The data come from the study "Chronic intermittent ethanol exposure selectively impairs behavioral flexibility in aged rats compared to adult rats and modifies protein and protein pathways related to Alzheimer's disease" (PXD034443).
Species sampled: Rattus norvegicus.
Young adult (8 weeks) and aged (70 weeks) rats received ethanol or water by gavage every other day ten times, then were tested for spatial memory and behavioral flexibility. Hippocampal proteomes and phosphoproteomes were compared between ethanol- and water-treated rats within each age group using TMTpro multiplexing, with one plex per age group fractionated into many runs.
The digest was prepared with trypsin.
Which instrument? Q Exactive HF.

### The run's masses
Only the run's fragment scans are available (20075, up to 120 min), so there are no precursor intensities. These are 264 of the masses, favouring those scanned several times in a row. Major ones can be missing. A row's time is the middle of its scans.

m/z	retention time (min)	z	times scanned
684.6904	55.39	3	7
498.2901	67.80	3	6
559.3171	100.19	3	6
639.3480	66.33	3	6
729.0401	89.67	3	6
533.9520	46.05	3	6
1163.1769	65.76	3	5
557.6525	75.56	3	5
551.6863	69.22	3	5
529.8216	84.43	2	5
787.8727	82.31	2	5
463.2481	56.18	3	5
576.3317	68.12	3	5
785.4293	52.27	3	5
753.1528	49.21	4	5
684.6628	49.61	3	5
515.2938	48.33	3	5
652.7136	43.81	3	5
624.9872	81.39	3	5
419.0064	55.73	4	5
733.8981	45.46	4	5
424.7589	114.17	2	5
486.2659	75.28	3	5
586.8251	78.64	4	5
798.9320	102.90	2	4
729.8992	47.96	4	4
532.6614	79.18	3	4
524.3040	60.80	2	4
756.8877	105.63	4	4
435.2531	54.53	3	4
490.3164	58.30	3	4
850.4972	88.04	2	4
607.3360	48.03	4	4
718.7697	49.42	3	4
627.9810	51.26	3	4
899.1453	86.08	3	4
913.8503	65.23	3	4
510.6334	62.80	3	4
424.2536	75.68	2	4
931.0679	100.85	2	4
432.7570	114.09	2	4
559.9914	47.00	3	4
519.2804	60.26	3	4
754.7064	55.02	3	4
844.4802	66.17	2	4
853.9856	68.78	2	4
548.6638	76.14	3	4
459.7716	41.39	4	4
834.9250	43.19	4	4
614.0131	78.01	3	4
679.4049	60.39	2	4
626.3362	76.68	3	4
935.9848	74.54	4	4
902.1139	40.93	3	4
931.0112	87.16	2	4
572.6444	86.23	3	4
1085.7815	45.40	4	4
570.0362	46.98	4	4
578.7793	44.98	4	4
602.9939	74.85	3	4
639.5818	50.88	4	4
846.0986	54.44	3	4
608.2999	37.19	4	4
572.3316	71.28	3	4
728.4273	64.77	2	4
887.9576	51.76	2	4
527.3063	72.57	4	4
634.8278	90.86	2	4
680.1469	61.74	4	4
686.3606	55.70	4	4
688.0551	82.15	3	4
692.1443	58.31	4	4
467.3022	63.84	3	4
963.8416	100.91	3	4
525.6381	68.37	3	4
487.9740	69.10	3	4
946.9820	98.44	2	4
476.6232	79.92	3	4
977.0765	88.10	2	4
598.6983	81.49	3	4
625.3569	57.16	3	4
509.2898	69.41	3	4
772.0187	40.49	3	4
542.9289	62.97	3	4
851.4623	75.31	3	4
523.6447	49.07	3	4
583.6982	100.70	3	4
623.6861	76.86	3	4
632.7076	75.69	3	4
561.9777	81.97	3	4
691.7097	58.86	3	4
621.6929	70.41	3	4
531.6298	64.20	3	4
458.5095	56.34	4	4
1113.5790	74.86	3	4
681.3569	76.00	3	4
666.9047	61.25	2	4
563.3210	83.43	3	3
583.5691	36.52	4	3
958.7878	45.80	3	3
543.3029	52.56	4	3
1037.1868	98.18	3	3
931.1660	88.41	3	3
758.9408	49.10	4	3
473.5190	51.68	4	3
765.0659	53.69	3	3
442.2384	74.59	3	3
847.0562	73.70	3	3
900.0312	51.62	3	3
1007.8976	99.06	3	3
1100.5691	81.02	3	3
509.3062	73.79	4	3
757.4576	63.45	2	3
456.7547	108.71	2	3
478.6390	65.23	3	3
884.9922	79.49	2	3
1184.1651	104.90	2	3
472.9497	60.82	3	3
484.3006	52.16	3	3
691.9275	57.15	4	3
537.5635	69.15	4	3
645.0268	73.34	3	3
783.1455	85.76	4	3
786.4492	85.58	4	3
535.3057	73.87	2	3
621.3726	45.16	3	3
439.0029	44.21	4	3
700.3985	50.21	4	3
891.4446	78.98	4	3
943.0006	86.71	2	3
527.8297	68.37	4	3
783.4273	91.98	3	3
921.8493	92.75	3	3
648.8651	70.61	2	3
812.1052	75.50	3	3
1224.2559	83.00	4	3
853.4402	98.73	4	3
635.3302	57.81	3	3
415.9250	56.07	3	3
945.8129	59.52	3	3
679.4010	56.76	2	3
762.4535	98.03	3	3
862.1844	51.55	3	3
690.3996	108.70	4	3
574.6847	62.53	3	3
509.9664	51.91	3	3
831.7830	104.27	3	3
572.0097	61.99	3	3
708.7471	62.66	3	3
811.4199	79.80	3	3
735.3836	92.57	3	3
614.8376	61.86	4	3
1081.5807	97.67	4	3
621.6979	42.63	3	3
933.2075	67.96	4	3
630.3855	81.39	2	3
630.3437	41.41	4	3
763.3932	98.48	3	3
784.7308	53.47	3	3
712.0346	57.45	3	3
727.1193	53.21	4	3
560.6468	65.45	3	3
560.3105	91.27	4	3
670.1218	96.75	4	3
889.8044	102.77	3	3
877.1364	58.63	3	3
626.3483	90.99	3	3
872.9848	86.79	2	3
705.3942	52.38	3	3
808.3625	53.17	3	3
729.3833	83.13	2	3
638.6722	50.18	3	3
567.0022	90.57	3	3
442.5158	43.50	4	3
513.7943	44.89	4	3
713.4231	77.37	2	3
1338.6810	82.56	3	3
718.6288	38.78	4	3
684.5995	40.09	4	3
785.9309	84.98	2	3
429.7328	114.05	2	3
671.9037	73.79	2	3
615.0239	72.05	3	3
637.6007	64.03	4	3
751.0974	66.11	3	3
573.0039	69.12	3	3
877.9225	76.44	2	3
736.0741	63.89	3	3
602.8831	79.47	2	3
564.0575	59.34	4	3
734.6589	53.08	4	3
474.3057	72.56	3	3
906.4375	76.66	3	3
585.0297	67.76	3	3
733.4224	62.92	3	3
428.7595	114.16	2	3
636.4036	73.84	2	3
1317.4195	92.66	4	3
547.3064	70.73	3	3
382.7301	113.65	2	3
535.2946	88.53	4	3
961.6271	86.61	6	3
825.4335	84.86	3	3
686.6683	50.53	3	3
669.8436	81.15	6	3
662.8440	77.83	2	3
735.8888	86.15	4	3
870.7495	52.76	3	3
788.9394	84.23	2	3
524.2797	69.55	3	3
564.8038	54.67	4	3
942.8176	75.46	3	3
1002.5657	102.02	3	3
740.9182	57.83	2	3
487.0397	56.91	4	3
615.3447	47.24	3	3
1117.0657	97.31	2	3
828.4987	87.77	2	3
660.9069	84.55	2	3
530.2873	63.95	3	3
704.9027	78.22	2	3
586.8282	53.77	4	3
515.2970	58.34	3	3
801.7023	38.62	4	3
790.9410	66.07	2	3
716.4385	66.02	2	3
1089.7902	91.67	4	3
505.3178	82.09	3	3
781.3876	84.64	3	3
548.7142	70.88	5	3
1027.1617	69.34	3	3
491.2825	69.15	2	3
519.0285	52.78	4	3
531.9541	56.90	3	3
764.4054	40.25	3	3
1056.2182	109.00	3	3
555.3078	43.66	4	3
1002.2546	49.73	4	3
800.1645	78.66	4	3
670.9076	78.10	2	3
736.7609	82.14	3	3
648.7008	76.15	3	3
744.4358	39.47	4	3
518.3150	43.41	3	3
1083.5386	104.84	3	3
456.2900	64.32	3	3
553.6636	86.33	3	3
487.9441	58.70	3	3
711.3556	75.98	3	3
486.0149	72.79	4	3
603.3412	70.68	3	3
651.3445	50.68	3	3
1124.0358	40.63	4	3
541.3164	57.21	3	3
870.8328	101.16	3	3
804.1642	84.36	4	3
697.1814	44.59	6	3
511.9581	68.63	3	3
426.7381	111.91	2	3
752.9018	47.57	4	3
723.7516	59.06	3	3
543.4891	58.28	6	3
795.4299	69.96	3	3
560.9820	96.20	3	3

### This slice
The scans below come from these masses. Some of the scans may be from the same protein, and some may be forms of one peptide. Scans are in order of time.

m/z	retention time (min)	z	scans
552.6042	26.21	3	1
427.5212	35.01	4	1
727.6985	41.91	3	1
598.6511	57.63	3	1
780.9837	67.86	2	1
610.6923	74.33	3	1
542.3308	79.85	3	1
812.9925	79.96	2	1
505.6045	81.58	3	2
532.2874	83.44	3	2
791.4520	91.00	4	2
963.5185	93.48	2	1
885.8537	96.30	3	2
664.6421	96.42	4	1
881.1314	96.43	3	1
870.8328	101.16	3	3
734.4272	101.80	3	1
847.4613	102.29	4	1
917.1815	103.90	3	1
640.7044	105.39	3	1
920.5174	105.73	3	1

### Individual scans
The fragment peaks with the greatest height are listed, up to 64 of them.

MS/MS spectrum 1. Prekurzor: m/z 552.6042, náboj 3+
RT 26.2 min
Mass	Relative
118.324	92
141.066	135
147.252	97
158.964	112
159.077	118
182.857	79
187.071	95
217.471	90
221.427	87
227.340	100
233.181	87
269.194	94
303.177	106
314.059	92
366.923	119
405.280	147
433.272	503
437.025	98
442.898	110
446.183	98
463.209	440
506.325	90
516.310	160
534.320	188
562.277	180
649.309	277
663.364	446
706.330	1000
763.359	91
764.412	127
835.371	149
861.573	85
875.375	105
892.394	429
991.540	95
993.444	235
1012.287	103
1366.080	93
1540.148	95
Explained peaks:
303.177  y2+
463.209  y3+
562.277  y4+
649.309  y5+
706.330  y6+
835.371  y7+
892.394  y8+
993.444  y9+
433.272  b1+
534.320  b2+
663.364  b3+
764.412  b4+
446.183  y3-NH3+
875.375  y8-NH3+
516.310  b2-H2O+
405.280  a1+
506.325  a2+
141.066  int TG-H2O
159.077  int TG
187.071  int GE
Peptide: [TMTpro]-QTETGEGSVC[Carbamidomethyl]QR (99%)
Source protein: MAP kinase-activating death domain protein (Madd, O08873)

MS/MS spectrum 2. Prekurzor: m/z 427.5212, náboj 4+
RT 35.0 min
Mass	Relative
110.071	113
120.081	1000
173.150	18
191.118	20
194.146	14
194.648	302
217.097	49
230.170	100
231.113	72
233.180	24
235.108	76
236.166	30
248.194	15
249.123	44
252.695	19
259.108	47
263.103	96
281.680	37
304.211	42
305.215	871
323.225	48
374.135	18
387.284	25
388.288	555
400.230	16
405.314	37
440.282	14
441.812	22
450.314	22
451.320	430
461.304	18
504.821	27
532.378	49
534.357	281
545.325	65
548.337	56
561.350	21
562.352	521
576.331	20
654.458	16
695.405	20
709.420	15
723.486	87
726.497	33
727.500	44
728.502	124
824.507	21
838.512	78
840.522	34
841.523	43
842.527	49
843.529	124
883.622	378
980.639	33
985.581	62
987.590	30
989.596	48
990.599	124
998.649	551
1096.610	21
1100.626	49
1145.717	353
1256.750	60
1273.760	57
Explained peaks:
451.320  y1+
883.622  y2+
998.649  y3+
1145.717  y4+
562.352  b3+
709.420  b4+
1256.750  b6+
980.639  y3-H2O+
534.357  a3+
235.108  int FD-CO
263.103  int FD
548.337  int DK[TMTpro]
695.405  int FDK[TMTpro]
120.081  immonium F
305.215  whole tag
Peptide: [TMTpro]-TVGFDK[TMTpro]K[TMTpro] (90%)
Source protein: Vacuolar protein sorting 13 homolog A (Vps13a, A0A8I6A4A2)

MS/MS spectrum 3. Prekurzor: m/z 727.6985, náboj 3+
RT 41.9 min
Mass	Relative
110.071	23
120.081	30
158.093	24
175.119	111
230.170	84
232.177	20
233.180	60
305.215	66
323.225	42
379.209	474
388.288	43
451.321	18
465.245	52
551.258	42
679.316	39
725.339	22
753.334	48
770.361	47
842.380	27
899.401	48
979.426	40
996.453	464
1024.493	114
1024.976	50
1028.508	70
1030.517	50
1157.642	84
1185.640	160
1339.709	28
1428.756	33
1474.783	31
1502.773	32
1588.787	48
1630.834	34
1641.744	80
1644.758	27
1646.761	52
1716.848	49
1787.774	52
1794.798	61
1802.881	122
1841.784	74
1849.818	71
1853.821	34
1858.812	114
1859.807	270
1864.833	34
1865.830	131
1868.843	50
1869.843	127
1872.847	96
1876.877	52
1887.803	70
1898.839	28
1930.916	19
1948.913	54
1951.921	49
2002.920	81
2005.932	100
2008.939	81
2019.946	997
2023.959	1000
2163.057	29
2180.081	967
Explained peaks:
175.119  y1+
379.209  y3+
551.258  y5+
679.316  y6+
842.380  y7+
899.401  y8+
996.453  y9+
1428.756  y10+
1588.787  y11+
1716.848  y12+
465.245  b1+
753.334  b3+
1185.640  b4+
1339.709  b6+
1502.773  b7+
1630.834  b8+
1802.881  b10+
158.093  y1-NH3+
979.426  y9-NH3+
725.339  a3+
1157.642  a4+
1474.783  a7+
120.081  immonium F
305.215  whole tag
Peptide: [TMTpro]-C[Carbamidomethyl]QC[Carbamidomethyl]K[TMTpro]PGYQGDGFR (99%)
Source protein: Nidogen 1 (Nid1, F1LM84)

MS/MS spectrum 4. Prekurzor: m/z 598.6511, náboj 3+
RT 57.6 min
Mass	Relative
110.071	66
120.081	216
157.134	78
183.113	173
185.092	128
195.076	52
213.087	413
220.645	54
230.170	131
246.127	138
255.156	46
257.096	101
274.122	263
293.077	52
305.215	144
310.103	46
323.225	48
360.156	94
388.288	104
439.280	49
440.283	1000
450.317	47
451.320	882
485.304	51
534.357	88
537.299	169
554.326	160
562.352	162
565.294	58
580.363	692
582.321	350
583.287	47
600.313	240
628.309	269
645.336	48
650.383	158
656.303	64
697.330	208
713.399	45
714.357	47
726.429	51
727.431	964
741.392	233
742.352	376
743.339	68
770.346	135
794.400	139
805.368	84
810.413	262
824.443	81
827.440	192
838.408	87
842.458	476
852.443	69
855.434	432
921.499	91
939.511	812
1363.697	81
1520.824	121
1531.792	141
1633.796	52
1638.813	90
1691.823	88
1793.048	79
Explained peaks:
451.320  y1+
580.363  y2+
727.431  y3+
842.458  y4+
939.511  y5+
741.392  b3+
855.434  b4+
562.352  y2-H2O+
824.443  y4-H2O+
921.499  y5-H2O+
838.408  b4-NH3+
713.399  a3+
827.440  a4+
185.092  int PD-CO
213.087  int PD
360.156  int PDF
120.081  immonium F
305.215  whole tag
Peptide: [TMTpro]-LC[Carbamidomethyl]YNPDFEK[TMTpro] (99%)
Source protein: Glutathione S-transferase Mu 7 (Gstm7, P08009) (or a close relative)

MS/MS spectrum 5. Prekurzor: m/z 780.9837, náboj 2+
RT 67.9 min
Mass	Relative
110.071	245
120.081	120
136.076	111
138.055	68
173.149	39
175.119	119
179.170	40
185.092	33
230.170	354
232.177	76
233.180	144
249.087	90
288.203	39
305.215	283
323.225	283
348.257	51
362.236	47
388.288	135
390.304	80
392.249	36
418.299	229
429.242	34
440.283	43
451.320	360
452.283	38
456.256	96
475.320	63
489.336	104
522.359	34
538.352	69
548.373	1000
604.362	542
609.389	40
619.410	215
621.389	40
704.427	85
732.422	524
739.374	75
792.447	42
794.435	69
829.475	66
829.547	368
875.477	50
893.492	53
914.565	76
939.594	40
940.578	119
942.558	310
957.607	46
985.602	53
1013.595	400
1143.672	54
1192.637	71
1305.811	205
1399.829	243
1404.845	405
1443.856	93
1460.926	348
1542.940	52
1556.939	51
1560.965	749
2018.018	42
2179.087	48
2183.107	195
Explained peaks:
451.320  y1+
548.373  y2+
619.410  y3+
829.547  y5+
957.607  y6+
1143.672  y8+
418.299  b1+
489.336  b2+
604.362  b3+
732.422  b4+
829.475  b5+
942.558  b6+
1013.595  b7+
940.578  y6-NH3+
390.304  a1+
704.427  a4+
914.565  a6+
985.602  a7+
1560.965  prec+
305.215  whole tag
Peptide: [TMTpro]-LADQPLAPK[TMTpro] (99%)
Source protein: Ubiquitin-like 7 (Ubl7, A0A8I5ZWS3)

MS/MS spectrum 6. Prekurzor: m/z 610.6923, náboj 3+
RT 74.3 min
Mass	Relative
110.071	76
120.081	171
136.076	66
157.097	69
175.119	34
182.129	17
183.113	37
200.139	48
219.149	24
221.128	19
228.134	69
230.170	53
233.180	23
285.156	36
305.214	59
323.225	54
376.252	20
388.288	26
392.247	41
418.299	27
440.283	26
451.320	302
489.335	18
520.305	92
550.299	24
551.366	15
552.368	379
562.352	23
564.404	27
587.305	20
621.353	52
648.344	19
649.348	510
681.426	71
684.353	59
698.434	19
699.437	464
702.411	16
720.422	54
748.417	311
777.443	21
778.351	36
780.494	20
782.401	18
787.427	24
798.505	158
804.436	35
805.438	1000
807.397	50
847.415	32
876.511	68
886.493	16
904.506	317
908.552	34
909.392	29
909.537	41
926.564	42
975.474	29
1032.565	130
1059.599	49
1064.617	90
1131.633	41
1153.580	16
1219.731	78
Explained peaks:
451.320  y1+
552.368  y2+
699.437  y3+
798.505  y4+
926.564  y5+
392.247  b1+
520.305  b2+
649.348  b3+
748.417  b4+
805.438  b5+
904.506  b6+
1032.565  b7+
1131.633  b8+
681.426  y3-H2O+
780.494  y4-H2O+
908.552  y5-H2O+
909.537  y5-NH3+
787.427  b5-H2O+
886.493  b6-H2O+
621.353  a3+
720.422  a4+
777.443  a5+
876.511  a6+
157.097  int VG
200.139  int VQ-CO
228.134  int VQ
285.156  int GVQ
120.081  immonium F
305.214  whole tag
Peptide: [TMTpro]-SQEVGVQVFTK[TMTpro] (99%)
Source protein: Transforming growth factor, beta receptor associated protein 1 (Tgfbrap1, A0A0G2JV19)

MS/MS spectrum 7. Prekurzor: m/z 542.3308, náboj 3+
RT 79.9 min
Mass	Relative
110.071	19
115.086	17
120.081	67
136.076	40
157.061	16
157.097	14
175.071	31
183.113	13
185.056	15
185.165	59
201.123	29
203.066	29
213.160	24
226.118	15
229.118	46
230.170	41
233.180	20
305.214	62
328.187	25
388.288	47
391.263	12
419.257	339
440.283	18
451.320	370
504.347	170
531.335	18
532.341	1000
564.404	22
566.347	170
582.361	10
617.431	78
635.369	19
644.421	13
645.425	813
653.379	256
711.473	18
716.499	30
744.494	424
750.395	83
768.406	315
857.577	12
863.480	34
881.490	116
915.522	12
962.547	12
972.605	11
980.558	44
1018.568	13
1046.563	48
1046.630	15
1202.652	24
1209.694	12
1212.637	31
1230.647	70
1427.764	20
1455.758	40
Explained peaks:
451.320  y1+
566.347  y2+
653.379  y3+
768.406  y4+
881.490  y5+
980.558  y6+
419.257  b1+
532.341  b2+
645.425  b3+
744.494  b4+
857.577  b5+
972.605  b6+
635.369  y3-H2O+
750.395  y4-H2O+
863.480  y5-H2O+
962.547  y6-H2O+
391.263  a1+
504.347  a2+
617.431  a3+
716.499  a4+
175.071  int DS-CO
185.056  int DS-H2O
185.165  int IV-CO
201.123  int LD-CO
203.066  int DS
213.160  int IV
229.118  int LD
328.187  int VLD
305.214  whole tag
Peptide: [TMTpro]-NIIVLDSDK[TMTpro] (99%)
Source protein: Vacuolar protein sorting 13 homolog A (Vps13a, A0A8I6A4A2)

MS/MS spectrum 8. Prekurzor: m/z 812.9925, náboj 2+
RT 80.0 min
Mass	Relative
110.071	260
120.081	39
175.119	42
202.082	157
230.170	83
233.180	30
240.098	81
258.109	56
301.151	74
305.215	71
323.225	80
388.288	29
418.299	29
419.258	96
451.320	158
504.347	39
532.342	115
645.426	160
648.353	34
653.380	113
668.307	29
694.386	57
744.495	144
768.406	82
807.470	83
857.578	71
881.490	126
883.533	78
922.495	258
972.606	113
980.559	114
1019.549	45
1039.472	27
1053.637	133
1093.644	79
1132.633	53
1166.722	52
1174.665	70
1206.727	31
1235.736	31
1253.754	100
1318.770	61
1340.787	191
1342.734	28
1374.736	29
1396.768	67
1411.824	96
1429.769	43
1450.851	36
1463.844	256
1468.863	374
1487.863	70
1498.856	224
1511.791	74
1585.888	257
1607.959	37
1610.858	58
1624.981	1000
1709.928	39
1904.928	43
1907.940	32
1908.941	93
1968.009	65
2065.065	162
Same neutral mass as scan 7, in a different charge state and at about the same time. Shared peaks include scan 7's b4+, b5+, b6+, y1+, y3+, y4+, y5+ and y6+.
Explained peaks:
451.320  y1+
653.380  y3+
768.406  y4+
881.490  y5+
980.559  y6+
1093.644  y7+
1206.727  y8+
419.258  b1+
532.342  b2+
645.426  b3+
744.495  b4+
857.578  b5+
972.606  b6+
1174.665  b8+
504.347  a2+
1624.981  prec+
305.215  whole tag
Peptide: [TMTpro]-NIIVLDSDK[TMTpro] (99%)
Source protein: Vacuolar protein sorting 13 homolog A (Vps13a, A0A8I6A4A2)

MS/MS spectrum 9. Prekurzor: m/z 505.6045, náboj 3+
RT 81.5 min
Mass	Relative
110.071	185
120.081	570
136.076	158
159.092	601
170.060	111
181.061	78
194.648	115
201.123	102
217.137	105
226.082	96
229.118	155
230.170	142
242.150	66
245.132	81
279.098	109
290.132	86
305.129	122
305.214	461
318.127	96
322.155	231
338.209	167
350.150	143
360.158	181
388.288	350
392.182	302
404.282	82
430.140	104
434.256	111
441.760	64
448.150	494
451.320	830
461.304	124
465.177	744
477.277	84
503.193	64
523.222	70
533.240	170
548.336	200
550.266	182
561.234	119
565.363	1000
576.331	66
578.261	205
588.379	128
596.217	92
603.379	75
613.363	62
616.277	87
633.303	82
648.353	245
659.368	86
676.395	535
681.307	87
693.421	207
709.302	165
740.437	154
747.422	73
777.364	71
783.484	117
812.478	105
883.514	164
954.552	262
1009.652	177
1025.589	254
Explained peaks:
451.320  y1+
565.363  y2+
693.421  y3+
350.150  b2+
465.177  b3+
578.261  b4+
709.302  b5+
548.336  y2-NH3+
676.395  y3-NH3+
322.155  a2+
550.266  a4+
681.307  a5+
360.158  int DLM
392.182  int YDL
523.222  int YDLM
136.076  immonium Y
159.092  immonium W
305.214  whole tag
Peptide: WYDLMIQNK[TMTpro] (99%)
Source protein: Succinate-semialdehyde dehydrogenase, mitochondrial (Aldh5a1, P51650)

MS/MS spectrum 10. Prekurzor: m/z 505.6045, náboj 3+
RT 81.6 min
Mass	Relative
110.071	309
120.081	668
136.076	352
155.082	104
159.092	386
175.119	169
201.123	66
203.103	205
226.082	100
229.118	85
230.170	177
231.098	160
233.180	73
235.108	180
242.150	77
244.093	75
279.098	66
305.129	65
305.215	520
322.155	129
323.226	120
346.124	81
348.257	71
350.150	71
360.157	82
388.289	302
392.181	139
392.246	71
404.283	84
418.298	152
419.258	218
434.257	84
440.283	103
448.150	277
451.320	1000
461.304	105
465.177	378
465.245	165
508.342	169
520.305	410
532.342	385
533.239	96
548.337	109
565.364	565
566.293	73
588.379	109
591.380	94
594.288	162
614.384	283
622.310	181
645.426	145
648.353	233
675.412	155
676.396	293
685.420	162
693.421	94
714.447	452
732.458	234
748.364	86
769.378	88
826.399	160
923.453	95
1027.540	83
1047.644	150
Same precursor as scan 9 and at about the same time. Recurring here: that scan's b2+, b3+, y1+, y2+ and y3+.
Explained peaks:
451.320  y1+
565.364  y2+
693.421  y3+
350.150  b2+
465.177  b3+
548.337  y2-NH3+
675.412  y3-H2O+
676.396  y3-NH3+
322.155  a2+
360.157  int DLM
392.181  int YDL
136.076  immonium Y
159.092  immonium W
305.215  whole tag
Peptide: WYDLMIQNK[TMTpro] (99%)
Source protein: Succinate-semialdehyde dehydrogenase, mitochondrial (Aldh5a1, P51650)

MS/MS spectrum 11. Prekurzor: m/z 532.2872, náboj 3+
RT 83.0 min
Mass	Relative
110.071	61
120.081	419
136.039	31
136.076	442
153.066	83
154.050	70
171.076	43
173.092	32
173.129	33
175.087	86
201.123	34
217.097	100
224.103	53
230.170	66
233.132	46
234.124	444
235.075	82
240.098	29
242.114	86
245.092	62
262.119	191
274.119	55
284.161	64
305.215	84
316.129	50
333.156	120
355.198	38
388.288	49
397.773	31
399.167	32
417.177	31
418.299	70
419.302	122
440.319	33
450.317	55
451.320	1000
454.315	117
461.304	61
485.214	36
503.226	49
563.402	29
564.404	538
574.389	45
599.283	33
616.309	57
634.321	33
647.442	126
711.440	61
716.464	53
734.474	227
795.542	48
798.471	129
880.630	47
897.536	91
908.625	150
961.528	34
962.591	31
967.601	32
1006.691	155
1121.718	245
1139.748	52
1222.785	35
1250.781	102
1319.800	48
Explained peaks:
451.320  y1+
564.404  y2+
711.440  y3+
798.471  y4+
961.528  y5+
262.119  b2+
333.156  b3+
634.321  b6+
647.442  y3-CH4SO+
734.474  y4-CH4SO+
897.536  y5-CH4SO+
245.092  b2-NH3+
316.129  b3-NH3+
417.177  b4-NH3+
503.226  b5-H2O+
616.309  b6-H2O+
234.124  a2+
173.092  int AT
173.129  int SL-CO
201.123  int SL
235.075  int SM[Oxidation]
120.081  immonium F
136.076  immonium Y
305.215  whole tag
Peptide: NFATSLYSM[Oxidation]IK[TMTpro] (99%)
Source protein: Annexin A5 (Anxa5, P14668)

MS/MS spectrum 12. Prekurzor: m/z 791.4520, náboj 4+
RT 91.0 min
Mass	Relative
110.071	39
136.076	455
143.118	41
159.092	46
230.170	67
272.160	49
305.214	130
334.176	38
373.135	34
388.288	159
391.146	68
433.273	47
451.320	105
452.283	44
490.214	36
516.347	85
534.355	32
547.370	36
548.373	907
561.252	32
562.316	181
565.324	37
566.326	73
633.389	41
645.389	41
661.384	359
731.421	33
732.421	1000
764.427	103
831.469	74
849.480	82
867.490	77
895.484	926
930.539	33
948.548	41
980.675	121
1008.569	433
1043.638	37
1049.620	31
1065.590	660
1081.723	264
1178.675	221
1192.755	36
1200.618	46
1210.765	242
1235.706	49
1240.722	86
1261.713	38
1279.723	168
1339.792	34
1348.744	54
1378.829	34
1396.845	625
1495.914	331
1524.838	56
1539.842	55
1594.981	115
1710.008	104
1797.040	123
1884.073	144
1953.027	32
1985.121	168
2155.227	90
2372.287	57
Explained peaks:
451.320  y1+
548.373  y2+
980.675  y3+
1081.723  y4+
1210.765  y5+
1396.845  y6+
1495.914  y7+
1594.981  y8+
1710.008  y9+
1797.040  y10+
1884.073  y11+
1985.121  y12+
2155.227  y14+
433.273  b1+
562.316  b2+
661.384  b3+
732.421  b4+
895.484  b5+
1008.569  b6+
1065.590  b7+
1178.675  b8+
1279.723  b9+
1953.027  b15+
1192.755  y5-H2O+
1378.829  y6-H2O+
1261.713  b9-H2O+
1348.744  b10-H2O+
633.389  a3+
867.490  a5+
272.160  int GIT
334.176  int VAY
391.146  int TSSD
516.347  int TK[TMTpro]-H2O
534.355  int TK[TMTpro]
849.480  int WETK[TMTpro]
136.076  immonium Y
159.092  immonium W
305.214  whole tag
Peptide: [TMTpro]-QEVAYIGITSSDVVWETK[TMTpro]PK[TMTpro] (99%)
Source protein: Vacuolar protein sorting 13 homolog A (Vps13a, A0A8I6A4A2)

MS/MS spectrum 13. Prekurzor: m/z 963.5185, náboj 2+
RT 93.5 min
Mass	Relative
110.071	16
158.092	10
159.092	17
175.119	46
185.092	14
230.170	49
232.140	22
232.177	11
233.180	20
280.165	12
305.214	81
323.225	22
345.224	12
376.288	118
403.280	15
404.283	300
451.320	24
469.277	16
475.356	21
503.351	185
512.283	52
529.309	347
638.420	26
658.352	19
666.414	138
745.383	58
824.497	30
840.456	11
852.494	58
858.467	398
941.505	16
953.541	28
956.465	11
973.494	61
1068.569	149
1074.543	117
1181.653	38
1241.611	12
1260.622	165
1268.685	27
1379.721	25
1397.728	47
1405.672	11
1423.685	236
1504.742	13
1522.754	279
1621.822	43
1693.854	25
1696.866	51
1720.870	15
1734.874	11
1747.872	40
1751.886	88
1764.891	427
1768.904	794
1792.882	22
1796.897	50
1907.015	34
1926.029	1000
Explained peaks:
175.119  y1+
232.140  y2+
345.224  y3+
529.309  y5+
658.352  y6+
745.383  y7+
858.467  y8+
973.494  y9+
1074.543  y10+
1260.622  y11+
1423.685  y12+
1522.754  y13+
404.283  b1+
503.351  b2+
666.414  b3+
852.494  b4+
953.541  b5+
1068.569  b6+
1181.653  b7+
1268.685  b8+
1397.728  b9+
158.092  y1-NH3+
512.283  y5-NH3+
840.456  y8-H2O+
956.465  y9-NH3+
1405.672  y12-H2O+
1504.742  y13-H2O+
1379.721  b9-H2O+
376.288  a1+
475.356  a2+
638.420  a3+
824.497  a4+
1926.029  prec+
185.092  int PS
159.092  immonium W
305.214  whole tag
Peptide: [TMTpro]-VVYWTDISEPSIGR (99%)
Source protein: Nidogen 1 (Nid1, F1LM84)

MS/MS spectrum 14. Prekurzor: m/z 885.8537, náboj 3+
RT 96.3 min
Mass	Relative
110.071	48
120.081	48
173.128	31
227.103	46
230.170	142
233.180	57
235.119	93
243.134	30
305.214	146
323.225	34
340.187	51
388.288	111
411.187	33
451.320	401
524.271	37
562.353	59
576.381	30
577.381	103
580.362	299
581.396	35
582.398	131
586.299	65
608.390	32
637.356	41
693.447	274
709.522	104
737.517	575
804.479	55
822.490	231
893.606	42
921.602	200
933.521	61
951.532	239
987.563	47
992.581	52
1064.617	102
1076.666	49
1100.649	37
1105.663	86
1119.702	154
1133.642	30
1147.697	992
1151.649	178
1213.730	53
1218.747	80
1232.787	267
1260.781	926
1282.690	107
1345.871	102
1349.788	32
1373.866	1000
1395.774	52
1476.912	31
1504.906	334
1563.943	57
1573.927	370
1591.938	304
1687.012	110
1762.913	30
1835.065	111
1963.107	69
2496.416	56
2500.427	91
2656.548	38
Explained peaks:
451.320  y1+
580.362  y2+
693.447  y3+
822.490  y4+
951.532  y5+
1064.617  y6+
1151.649  y7+
1282.690  y8+
1395.774  y9+
737.517  b1+
921.602  b3+
1147.697  b5+
1260.781  b6+
1373.866  b7+
1504.906  b8+
1591.938  b9+
1963.107  b12+
562.353  y2-H2O+
804.479  y4-H2O+
933.521  y5-H2O+
1133.642  y7-H2O+
1573.927  b9-H2O+
1687.012  b10-H2O+
709.522  a1+
893.606  a3+
1119.702  a5+
1232.787  a6+
1345.871  a7+
1476.912  a8+
1563.943  a9+
227.103  int PE
243.134  int EI
340.187  int PEI
411.187  int PSPE
524.271  int PSPEI
637.356  int PSPEIL
305.214  whole tag
Peptide: [TMTpro]-K[TMTpro]PSPEILMSLEELEK[TMTpro] (99%)
Source protein: Vacuolar protein sorting 13 homolog A (Vps13a, A0A8I6A4A2)

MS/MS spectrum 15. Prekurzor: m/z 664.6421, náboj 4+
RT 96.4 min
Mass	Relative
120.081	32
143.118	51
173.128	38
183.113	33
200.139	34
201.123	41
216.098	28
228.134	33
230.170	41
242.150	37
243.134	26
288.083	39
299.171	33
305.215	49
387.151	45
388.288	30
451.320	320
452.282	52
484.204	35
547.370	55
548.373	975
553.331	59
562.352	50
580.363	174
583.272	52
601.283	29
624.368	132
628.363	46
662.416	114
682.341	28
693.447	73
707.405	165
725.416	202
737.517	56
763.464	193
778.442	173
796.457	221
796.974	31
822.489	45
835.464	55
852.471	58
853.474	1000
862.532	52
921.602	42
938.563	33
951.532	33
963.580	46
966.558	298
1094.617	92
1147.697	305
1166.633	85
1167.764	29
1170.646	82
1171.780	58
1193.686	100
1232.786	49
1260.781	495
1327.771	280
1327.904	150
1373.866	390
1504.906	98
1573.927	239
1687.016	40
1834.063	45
The same neutral mass as scan 14, at another charge and at about the same time. Shared peaks include that scan's b6+, b7+, b8+, y1+, y2+, y3+, y4+ and y5+.
Explained peaks:
451.320  y1+
580.363  y2+
693.447  y3+
822.489  y4+
951.532  y5+
737.517  b1+
921.602  b3+
1147.697  b5+
1260.781  b6+
1373.866  b7+
1504.906  b8+
1834.063  b11+
562.352  y2-H2O+
1573.927  b9-H2O+
1687.016  b10-H2O+
1094.617  b14-NH3++
1232.786  a6+
305.215  whole tag
Peptide: [TMTpro]-K[TMTpro]PSPEILMSLEELEK[TMTpro] (99%)
Source protein: Vacuolar protein sorting 13 homolog A (Vps13a, A0A8I6A4A2)
Apparently also in the isolation window: [TMTpro]-FTATAGIQVVGDDLTVTNPK[TMTpro] (4+, m/z 664.63): y2+ 548.373, b2+ 553.331, b3+ 624.368, y3+ 662.416, b4+ 725.416, y4+ 763.464, b5+ 796.457, b6+ 853.474, y5+ 862.532, y6+ 963.580, b7+ 966.558, b9+ 1193.686

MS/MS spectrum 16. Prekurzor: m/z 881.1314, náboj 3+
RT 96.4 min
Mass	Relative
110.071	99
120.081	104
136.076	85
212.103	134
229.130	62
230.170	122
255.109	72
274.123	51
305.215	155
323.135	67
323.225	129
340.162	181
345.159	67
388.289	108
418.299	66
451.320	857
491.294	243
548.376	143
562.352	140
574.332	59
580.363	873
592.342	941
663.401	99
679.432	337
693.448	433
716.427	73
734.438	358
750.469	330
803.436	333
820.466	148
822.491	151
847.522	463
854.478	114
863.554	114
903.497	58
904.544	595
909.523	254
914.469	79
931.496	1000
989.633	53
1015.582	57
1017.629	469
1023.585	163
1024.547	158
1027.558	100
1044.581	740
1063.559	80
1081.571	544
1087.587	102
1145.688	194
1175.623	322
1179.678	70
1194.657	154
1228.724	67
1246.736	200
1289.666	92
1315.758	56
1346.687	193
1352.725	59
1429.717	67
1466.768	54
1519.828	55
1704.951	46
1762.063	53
Explained peaks:
451.320  y1+
580.363  y2+
693.448  y3+
822.491  y4+
909.523  y5+
1024.547  y6+
1081.571  y7+
1194.657  y8+
1352.725  y10+
1466.768  y11+
491.294  b1+
592.342  b2+
803.436  b4+
931.496  b5+
1044.581  b6+
1175.623  b7+
1289.666  b8+
1346.687  b9+
562.352  y2-H2O+
1063.559  y7-H2O+
574.332  b2-H2O+
914.469  b5-NH3+
1027.558  b6-NH3+
1429.717  b10-H2O+
903.497  a5+
212.103  int PN
340.162  int PNQ
305.215  whole tag
Peptide: [TMTpro]-WTPNQLMNGTLGDSELEK[TMTpro] (99%)
Source protein: Small G protein signaling modulator 2 (Sgsm2, A0A0U1RS33)

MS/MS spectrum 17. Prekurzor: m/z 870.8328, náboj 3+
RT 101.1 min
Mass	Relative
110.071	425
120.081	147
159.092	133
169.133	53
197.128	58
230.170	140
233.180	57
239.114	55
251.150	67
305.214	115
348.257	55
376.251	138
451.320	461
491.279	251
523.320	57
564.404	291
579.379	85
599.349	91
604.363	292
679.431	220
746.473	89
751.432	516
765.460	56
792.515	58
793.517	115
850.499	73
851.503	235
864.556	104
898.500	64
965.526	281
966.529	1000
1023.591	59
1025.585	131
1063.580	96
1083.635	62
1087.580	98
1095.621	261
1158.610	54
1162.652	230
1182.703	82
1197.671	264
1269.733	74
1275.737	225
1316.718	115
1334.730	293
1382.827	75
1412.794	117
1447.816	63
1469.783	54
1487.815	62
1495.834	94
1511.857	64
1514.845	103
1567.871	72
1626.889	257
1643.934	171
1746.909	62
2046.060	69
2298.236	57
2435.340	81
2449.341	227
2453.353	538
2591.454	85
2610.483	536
Explained peaks:
451.320  y1+
376.251  b1+
523.320  b2+
751.432  b4+
898.500  b5+
1469.783  b10+
348.257  a1+
2610.483  prec+
120.081  immonium F
305.214  whole tag
Peptide: [TMTpro]-AFVEFLTDEIK[TMTpro]EEK[TMTpro] (90%)
Source protein: Complement component 1 Q subcomponent-binding protein, mitochondrial (C1qbp, O35796)
Apparently also in the isolation window: [TMTpro]-ADIFVDPVLHTAC[Carbamidomethyl]ALDIK[TMTpro] (3+, m/z 869.49): b2+ 491.279, y2+ 564.404, b3+ 604.363, y3+ 679.431, y4+ 792.515, b5+ 850.499, b6+ 965.526

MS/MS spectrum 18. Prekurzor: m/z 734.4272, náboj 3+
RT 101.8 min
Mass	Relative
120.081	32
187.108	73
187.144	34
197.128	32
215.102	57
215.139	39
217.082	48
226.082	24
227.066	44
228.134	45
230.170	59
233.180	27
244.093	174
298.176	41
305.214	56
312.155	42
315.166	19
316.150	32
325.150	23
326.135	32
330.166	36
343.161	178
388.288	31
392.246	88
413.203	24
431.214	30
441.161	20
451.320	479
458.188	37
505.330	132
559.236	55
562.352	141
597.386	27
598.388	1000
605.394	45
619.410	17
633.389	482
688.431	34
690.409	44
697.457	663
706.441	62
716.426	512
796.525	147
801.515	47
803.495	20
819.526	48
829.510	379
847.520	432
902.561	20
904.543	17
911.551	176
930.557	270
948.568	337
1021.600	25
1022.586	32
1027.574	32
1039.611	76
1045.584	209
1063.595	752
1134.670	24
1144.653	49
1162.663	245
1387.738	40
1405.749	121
Explained peaks:
451.320  y1+
598.388  y2+
697.457  y3+
796.525  y4+
911.551  y5+
1039.611  y6+
392.246  b1+
505.330  b2+
562.352  b3+
633.389  b4+
847.520  b6+
948.568  b7+
1063.595  b8+
1162.663  b9+
1405.749  b11+
1021.600  y6-H2O+
1022.586  y6-NH3+
716.426  b5-H2O+
829.510  b6-H2O+
930.557  b7-H2O+
1045.584  b8-H2O+
1144.653  b9-H2O+
1387.738  b11-H2O+
605.394  a4+
819.526  a6+
1134.670  a9+
187.108  int DV-CO
187.144  int TL-CO
197.128  int TL-H2O
215.102  int DV
215.139  int TL
217.082  int TD
228.134  int VQ
244.093  int QD
312.155  int LTD-H2O
316.150  int TDV
330.166  int LTD
343.161  int DVQ
431.214  int TLTD
458.188  int DVQD
120.081  immonium F
305.214  whole tag
Peptide: [TMTpro]-SIGATLTDVQDVVFK[TMTpro] (99%)
Source protein: Vacuolar protein sorting 13 homolog A (Vps13a, A0A8I6A4A2)

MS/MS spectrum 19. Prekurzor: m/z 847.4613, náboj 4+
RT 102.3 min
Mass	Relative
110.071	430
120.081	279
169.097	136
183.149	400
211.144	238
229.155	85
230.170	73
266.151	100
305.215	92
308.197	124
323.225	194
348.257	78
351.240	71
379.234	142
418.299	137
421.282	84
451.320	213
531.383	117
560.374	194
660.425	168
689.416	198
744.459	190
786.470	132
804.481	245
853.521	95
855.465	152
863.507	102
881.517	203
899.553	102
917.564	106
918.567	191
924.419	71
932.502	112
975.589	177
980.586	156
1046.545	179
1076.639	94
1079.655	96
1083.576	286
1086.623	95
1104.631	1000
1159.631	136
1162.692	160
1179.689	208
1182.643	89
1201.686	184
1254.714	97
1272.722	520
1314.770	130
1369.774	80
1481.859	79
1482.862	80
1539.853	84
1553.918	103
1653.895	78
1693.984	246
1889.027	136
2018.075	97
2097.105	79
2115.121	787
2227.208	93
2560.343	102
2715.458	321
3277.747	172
Explained peaks:
451.320  y1+
1553.918  y11+
1889.027  y14+
2018.075  y15+
2115.121  y16+
689.416  b4+
932.502  b6+
1046.545  b7+
1159.631  b8+
1272.722  b9+
1369.774  b10+
2097.105  y16-H2O+
1254.714  b9-H2O+
120.081  immonium F
305.215  whole tag
Peptide: [TMTpro]-N[Deamidated]GIVNENIIPEGYDFVFRPISANAK[TMTpro] (80%)
Source protein: Vacuolar protein sorting 13 homolog A (Vps13a, A0A8I6A4A2), if the peptide is right

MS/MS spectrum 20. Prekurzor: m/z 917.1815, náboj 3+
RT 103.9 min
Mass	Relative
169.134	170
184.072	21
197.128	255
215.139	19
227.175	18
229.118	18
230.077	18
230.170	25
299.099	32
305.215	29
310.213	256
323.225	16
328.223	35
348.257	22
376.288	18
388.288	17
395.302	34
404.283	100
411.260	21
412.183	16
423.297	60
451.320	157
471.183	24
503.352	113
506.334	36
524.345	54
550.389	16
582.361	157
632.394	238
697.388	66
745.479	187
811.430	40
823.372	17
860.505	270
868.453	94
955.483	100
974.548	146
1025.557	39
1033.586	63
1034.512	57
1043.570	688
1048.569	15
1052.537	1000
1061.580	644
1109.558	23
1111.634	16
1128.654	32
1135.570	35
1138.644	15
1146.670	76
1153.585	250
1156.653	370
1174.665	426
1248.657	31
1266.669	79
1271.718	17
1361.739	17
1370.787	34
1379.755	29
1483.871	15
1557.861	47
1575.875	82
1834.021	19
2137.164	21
Explained peaks:
451.320  y1+
582.361  y2+
697.388  y3+
811.430  y4+
868.453  y5+
955.483  y6+
1052.537  y7+
1153.585  y8+
1266.669  y9+
1379.755  y10+
1575.875  y12+
404.283  b1+
503.352  b2+
632.394  b3+
745.479  b4+
860.505  b5+
974.548  b6+
1061.580  b7+
1174.665  b8+
1271.718  b9+
1370.787  b10+
1483.871  b11+
1135.570  y8-H2O+
1248.657  y9-H2O+
1361.739  y10-H2O+
1557.861  y12-H2O+
1043.570  b7-H2O+
1156.653  b8-H2O+
376.288  a1+
1033.586  a7+
1146.670  a8+
169.134  int PV-CO
197.128  int PV
215.139  int LT
227.175  int LL
229.118  int VE
230.077  int DN
310.213  int IPV
328.223  int LLT
423.297  int IPVL
471.183  int PSGND
524.345  int PVLLT
305.215  whole tag
Peptide: [TMTpro]-VVELDNSIPVLLTPSGNDMK[TMTpro] (99%)
Source protein: Vacuolar protein sorting 13 homolog A (Vps13a, A0A8I6A4A2)

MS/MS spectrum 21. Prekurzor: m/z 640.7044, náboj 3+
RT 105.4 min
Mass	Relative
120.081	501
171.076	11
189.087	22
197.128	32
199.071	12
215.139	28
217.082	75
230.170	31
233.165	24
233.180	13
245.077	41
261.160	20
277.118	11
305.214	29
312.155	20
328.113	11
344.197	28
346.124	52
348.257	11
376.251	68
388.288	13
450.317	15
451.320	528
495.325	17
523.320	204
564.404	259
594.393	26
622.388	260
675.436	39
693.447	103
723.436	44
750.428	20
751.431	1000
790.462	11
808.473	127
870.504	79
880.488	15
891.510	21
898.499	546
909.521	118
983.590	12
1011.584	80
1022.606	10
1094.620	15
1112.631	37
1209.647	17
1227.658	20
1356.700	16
Compared with scan 17, this peptide measures about 690.39 Da lighter. The peaks in common include scan 17's b1+, b2+, b4+, b5+ and y1+.
Explained peaks:
451.320  y1+
564.404  y2+
693.447  y3+
808.473  y4+
909.521  y5+
1022.606  y6+
376.251  b1+
523.320  b2+
622.388  b3+
751.431  b4+
898.499  b5+
1011.584  b6+
1112.631  b7+
1227.658  b8+
1356.700  b9+
675.436  y3-H2O+
790.462  y4-H2O+
891.510  y5-H2O+
880.488  b5-H2O+
1094.620  b7-H2O+
1209.647  b8-H2O+
348.257  a1+
495.325  a2+
594.393  a3+
723.436  a4+
870.504  a5+
983.590  a6+
189.087  int TD-CO
197.128  int LT-H2O
199.071  int TD-H2O
215.139  int LT
217.082  int TD
233.165  int FL-CO
245.077  int DE
261.160  int FL
277.118  int EF
328.113  int TDE-H2O
346.124  int TDE
120.081  immonium F
305.214  whole tag
Peptide: [TMTpro]-AFVEFLTDEIK[TMTpro] (99%)
Source protein: Complement component 1 Q subcomponent-binding protein, mitochondrial (C1qbp, O35796)

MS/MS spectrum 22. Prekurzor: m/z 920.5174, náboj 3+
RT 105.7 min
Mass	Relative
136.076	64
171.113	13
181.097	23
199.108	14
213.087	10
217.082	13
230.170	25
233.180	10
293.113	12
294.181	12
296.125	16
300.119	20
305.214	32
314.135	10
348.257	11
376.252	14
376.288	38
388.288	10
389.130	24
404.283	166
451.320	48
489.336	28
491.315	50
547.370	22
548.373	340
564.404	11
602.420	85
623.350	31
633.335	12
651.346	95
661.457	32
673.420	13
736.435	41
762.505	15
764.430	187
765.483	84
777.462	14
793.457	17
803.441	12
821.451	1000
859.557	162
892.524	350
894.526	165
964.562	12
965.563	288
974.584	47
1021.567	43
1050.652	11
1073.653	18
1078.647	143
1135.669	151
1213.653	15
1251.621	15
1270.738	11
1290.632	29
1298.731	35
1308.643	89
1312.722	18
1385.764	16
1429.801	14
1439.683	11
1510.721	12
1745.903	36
Explained peaks:
451.320  y1+
548.373  y2+
661.457  y3+
762.505  y4+
859.557  y5+
974.584  y6+
1073.653  y7+
376.252  b1+
489.336  b2+
602.420  b3+
765.483  b4+
894.526  b5+
965.563  b6+
1078.647  b7+
1135.669  b8+
1298.731  b9+
1385.764  b10+
348.257  a1+
1050.652  a7+
1270.738  a9+
171.113  int IG
181.097  int PT-H2O
199.108  int PT
213.087  int DP
217.082  int SE
293.113  int YE
296.125  int DPT-H2O
314.135  int DPT
136.076  immonium Y
305.214  whole tag
Peptide: [TMTpro]-ALLYEAIGYSETAVDPTLPK[TMTpro] (99%)
Source protein: Vacuolar protein sorting 13 homolog A (Vps13a, A0A8I6A4A2)

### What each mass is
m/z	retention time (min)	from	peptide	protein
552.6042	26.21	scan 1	[TMTpro]-QTETGEGSVC[Carbamidomethyl]QR	Madd
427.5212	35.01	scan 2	[TMTpro]-TVGFDK[TMTpro]K[TMTpro]	Vps13a
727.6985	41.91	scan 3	[TMTpro]-C[Carbamidomethyl]QC[Carbamidomethyl]K[TMTpro]PGYQGDGFR	Nid1
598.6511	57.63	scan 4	[TMTpro]-LC[Carbamidomethyl]YNPDFEK[TMTpro]	Gstm7 (or a close relative)
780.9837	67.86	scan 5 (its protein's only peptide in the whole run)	[TMTpro]-LADQPLAPK[TMTpro]	Ubl7 (rests on one peptide)
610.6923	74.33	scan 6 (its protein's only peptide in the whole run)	[TMTpro]-SQEVGVQVFTK[TMTpro]	Tgfbrap1 (rests on one peptide)
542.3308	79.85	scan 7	[TMTpro]-NIIVLDSDK[TMTpro]	Vps13a
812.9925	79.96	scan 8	[TMTpro]-NIIVLDSDK[TMTpro]	Vps13a
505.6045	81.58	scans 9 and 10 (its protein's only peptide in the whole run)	WYDLMIQNK[TMTpro]	Aldh5a1 (rests on one peptide)
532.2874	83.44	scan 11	NFATSLYSM[Oxidation]IK[TMTpro]	Anxa5
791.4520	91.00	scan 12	[TMTpro]-QEVAYIGITSSDVVWETK[TMTpro]PK[TMTpro]	Vps13a
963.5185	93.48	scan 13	[TMTpro]-VVYWTDISEPSIGR	Nid1
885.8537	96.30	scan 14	[TMTpro]-K[TMTpro]PSPEILMSLEELEK[TMTpro]	Vps13a
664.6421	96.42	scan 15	[TMTpro]-K[TMTpro]PSPEILMSLEELEK[TMTpro]	Vps13a
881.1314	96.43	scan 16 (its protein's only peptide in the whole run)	[TMTpro]-WTPNQLMNGTLGDSELEK[TMTpro]	Sgsm2 (rests on one peptide)
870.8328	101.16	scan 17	[TMTpro]-AFVEFLTDEIK[TMTpro]EEK[TMTpro]	C1qbp
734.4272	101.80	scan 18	[TMTpro]-SIGATLTDVQDVVFK[TMTpro]	Vps13a
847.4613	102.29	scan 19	[TMTpro]-N[Deamidated]GIVNENIIPEGYDFVFRPISANAK[TMTpro] (uncertain)	Vps13a, if the peptide is right
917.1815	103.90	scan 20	[TMTpro]-VVELDNSIPVLLTPSGNDMK[TMTpro]	Vps13a
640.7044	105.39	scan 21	[TMTpro]-AFVEFLTDEIK[TMTpro]	C1qbp
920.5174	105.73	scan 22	[TMTpro]-ALLYEAIGYSETAVDPTLPK[TMTpro]	Vps13a

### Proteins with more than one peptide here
- Scans 2, 7, 8, 12, 14, 15, 18, 20 and 22: 7 peptides of Vacuolar protein sorting 13 homolog A (Vps13a, A0A8I6A4A2). These scans cover residues 377-391, 463-482, 1095-1103, 1470-1476, 2535-2554, 2587-2606 and 2803-2817 of its 3167 residues. Scan 19 may belong here too.
- Scans 3 and 13: 2 peptides of Nidogen 1 (Nid1, F1LM84). These scans cover residues 825-837 and 990-1003 of its 1246 residues.
- Scans 17 and 21: 2 peptides of Complement component 1 Q subcomponent-binding protein, mitochondrial (C1qbp, O35796). These scans cover residues 79-92 of its 279 residues.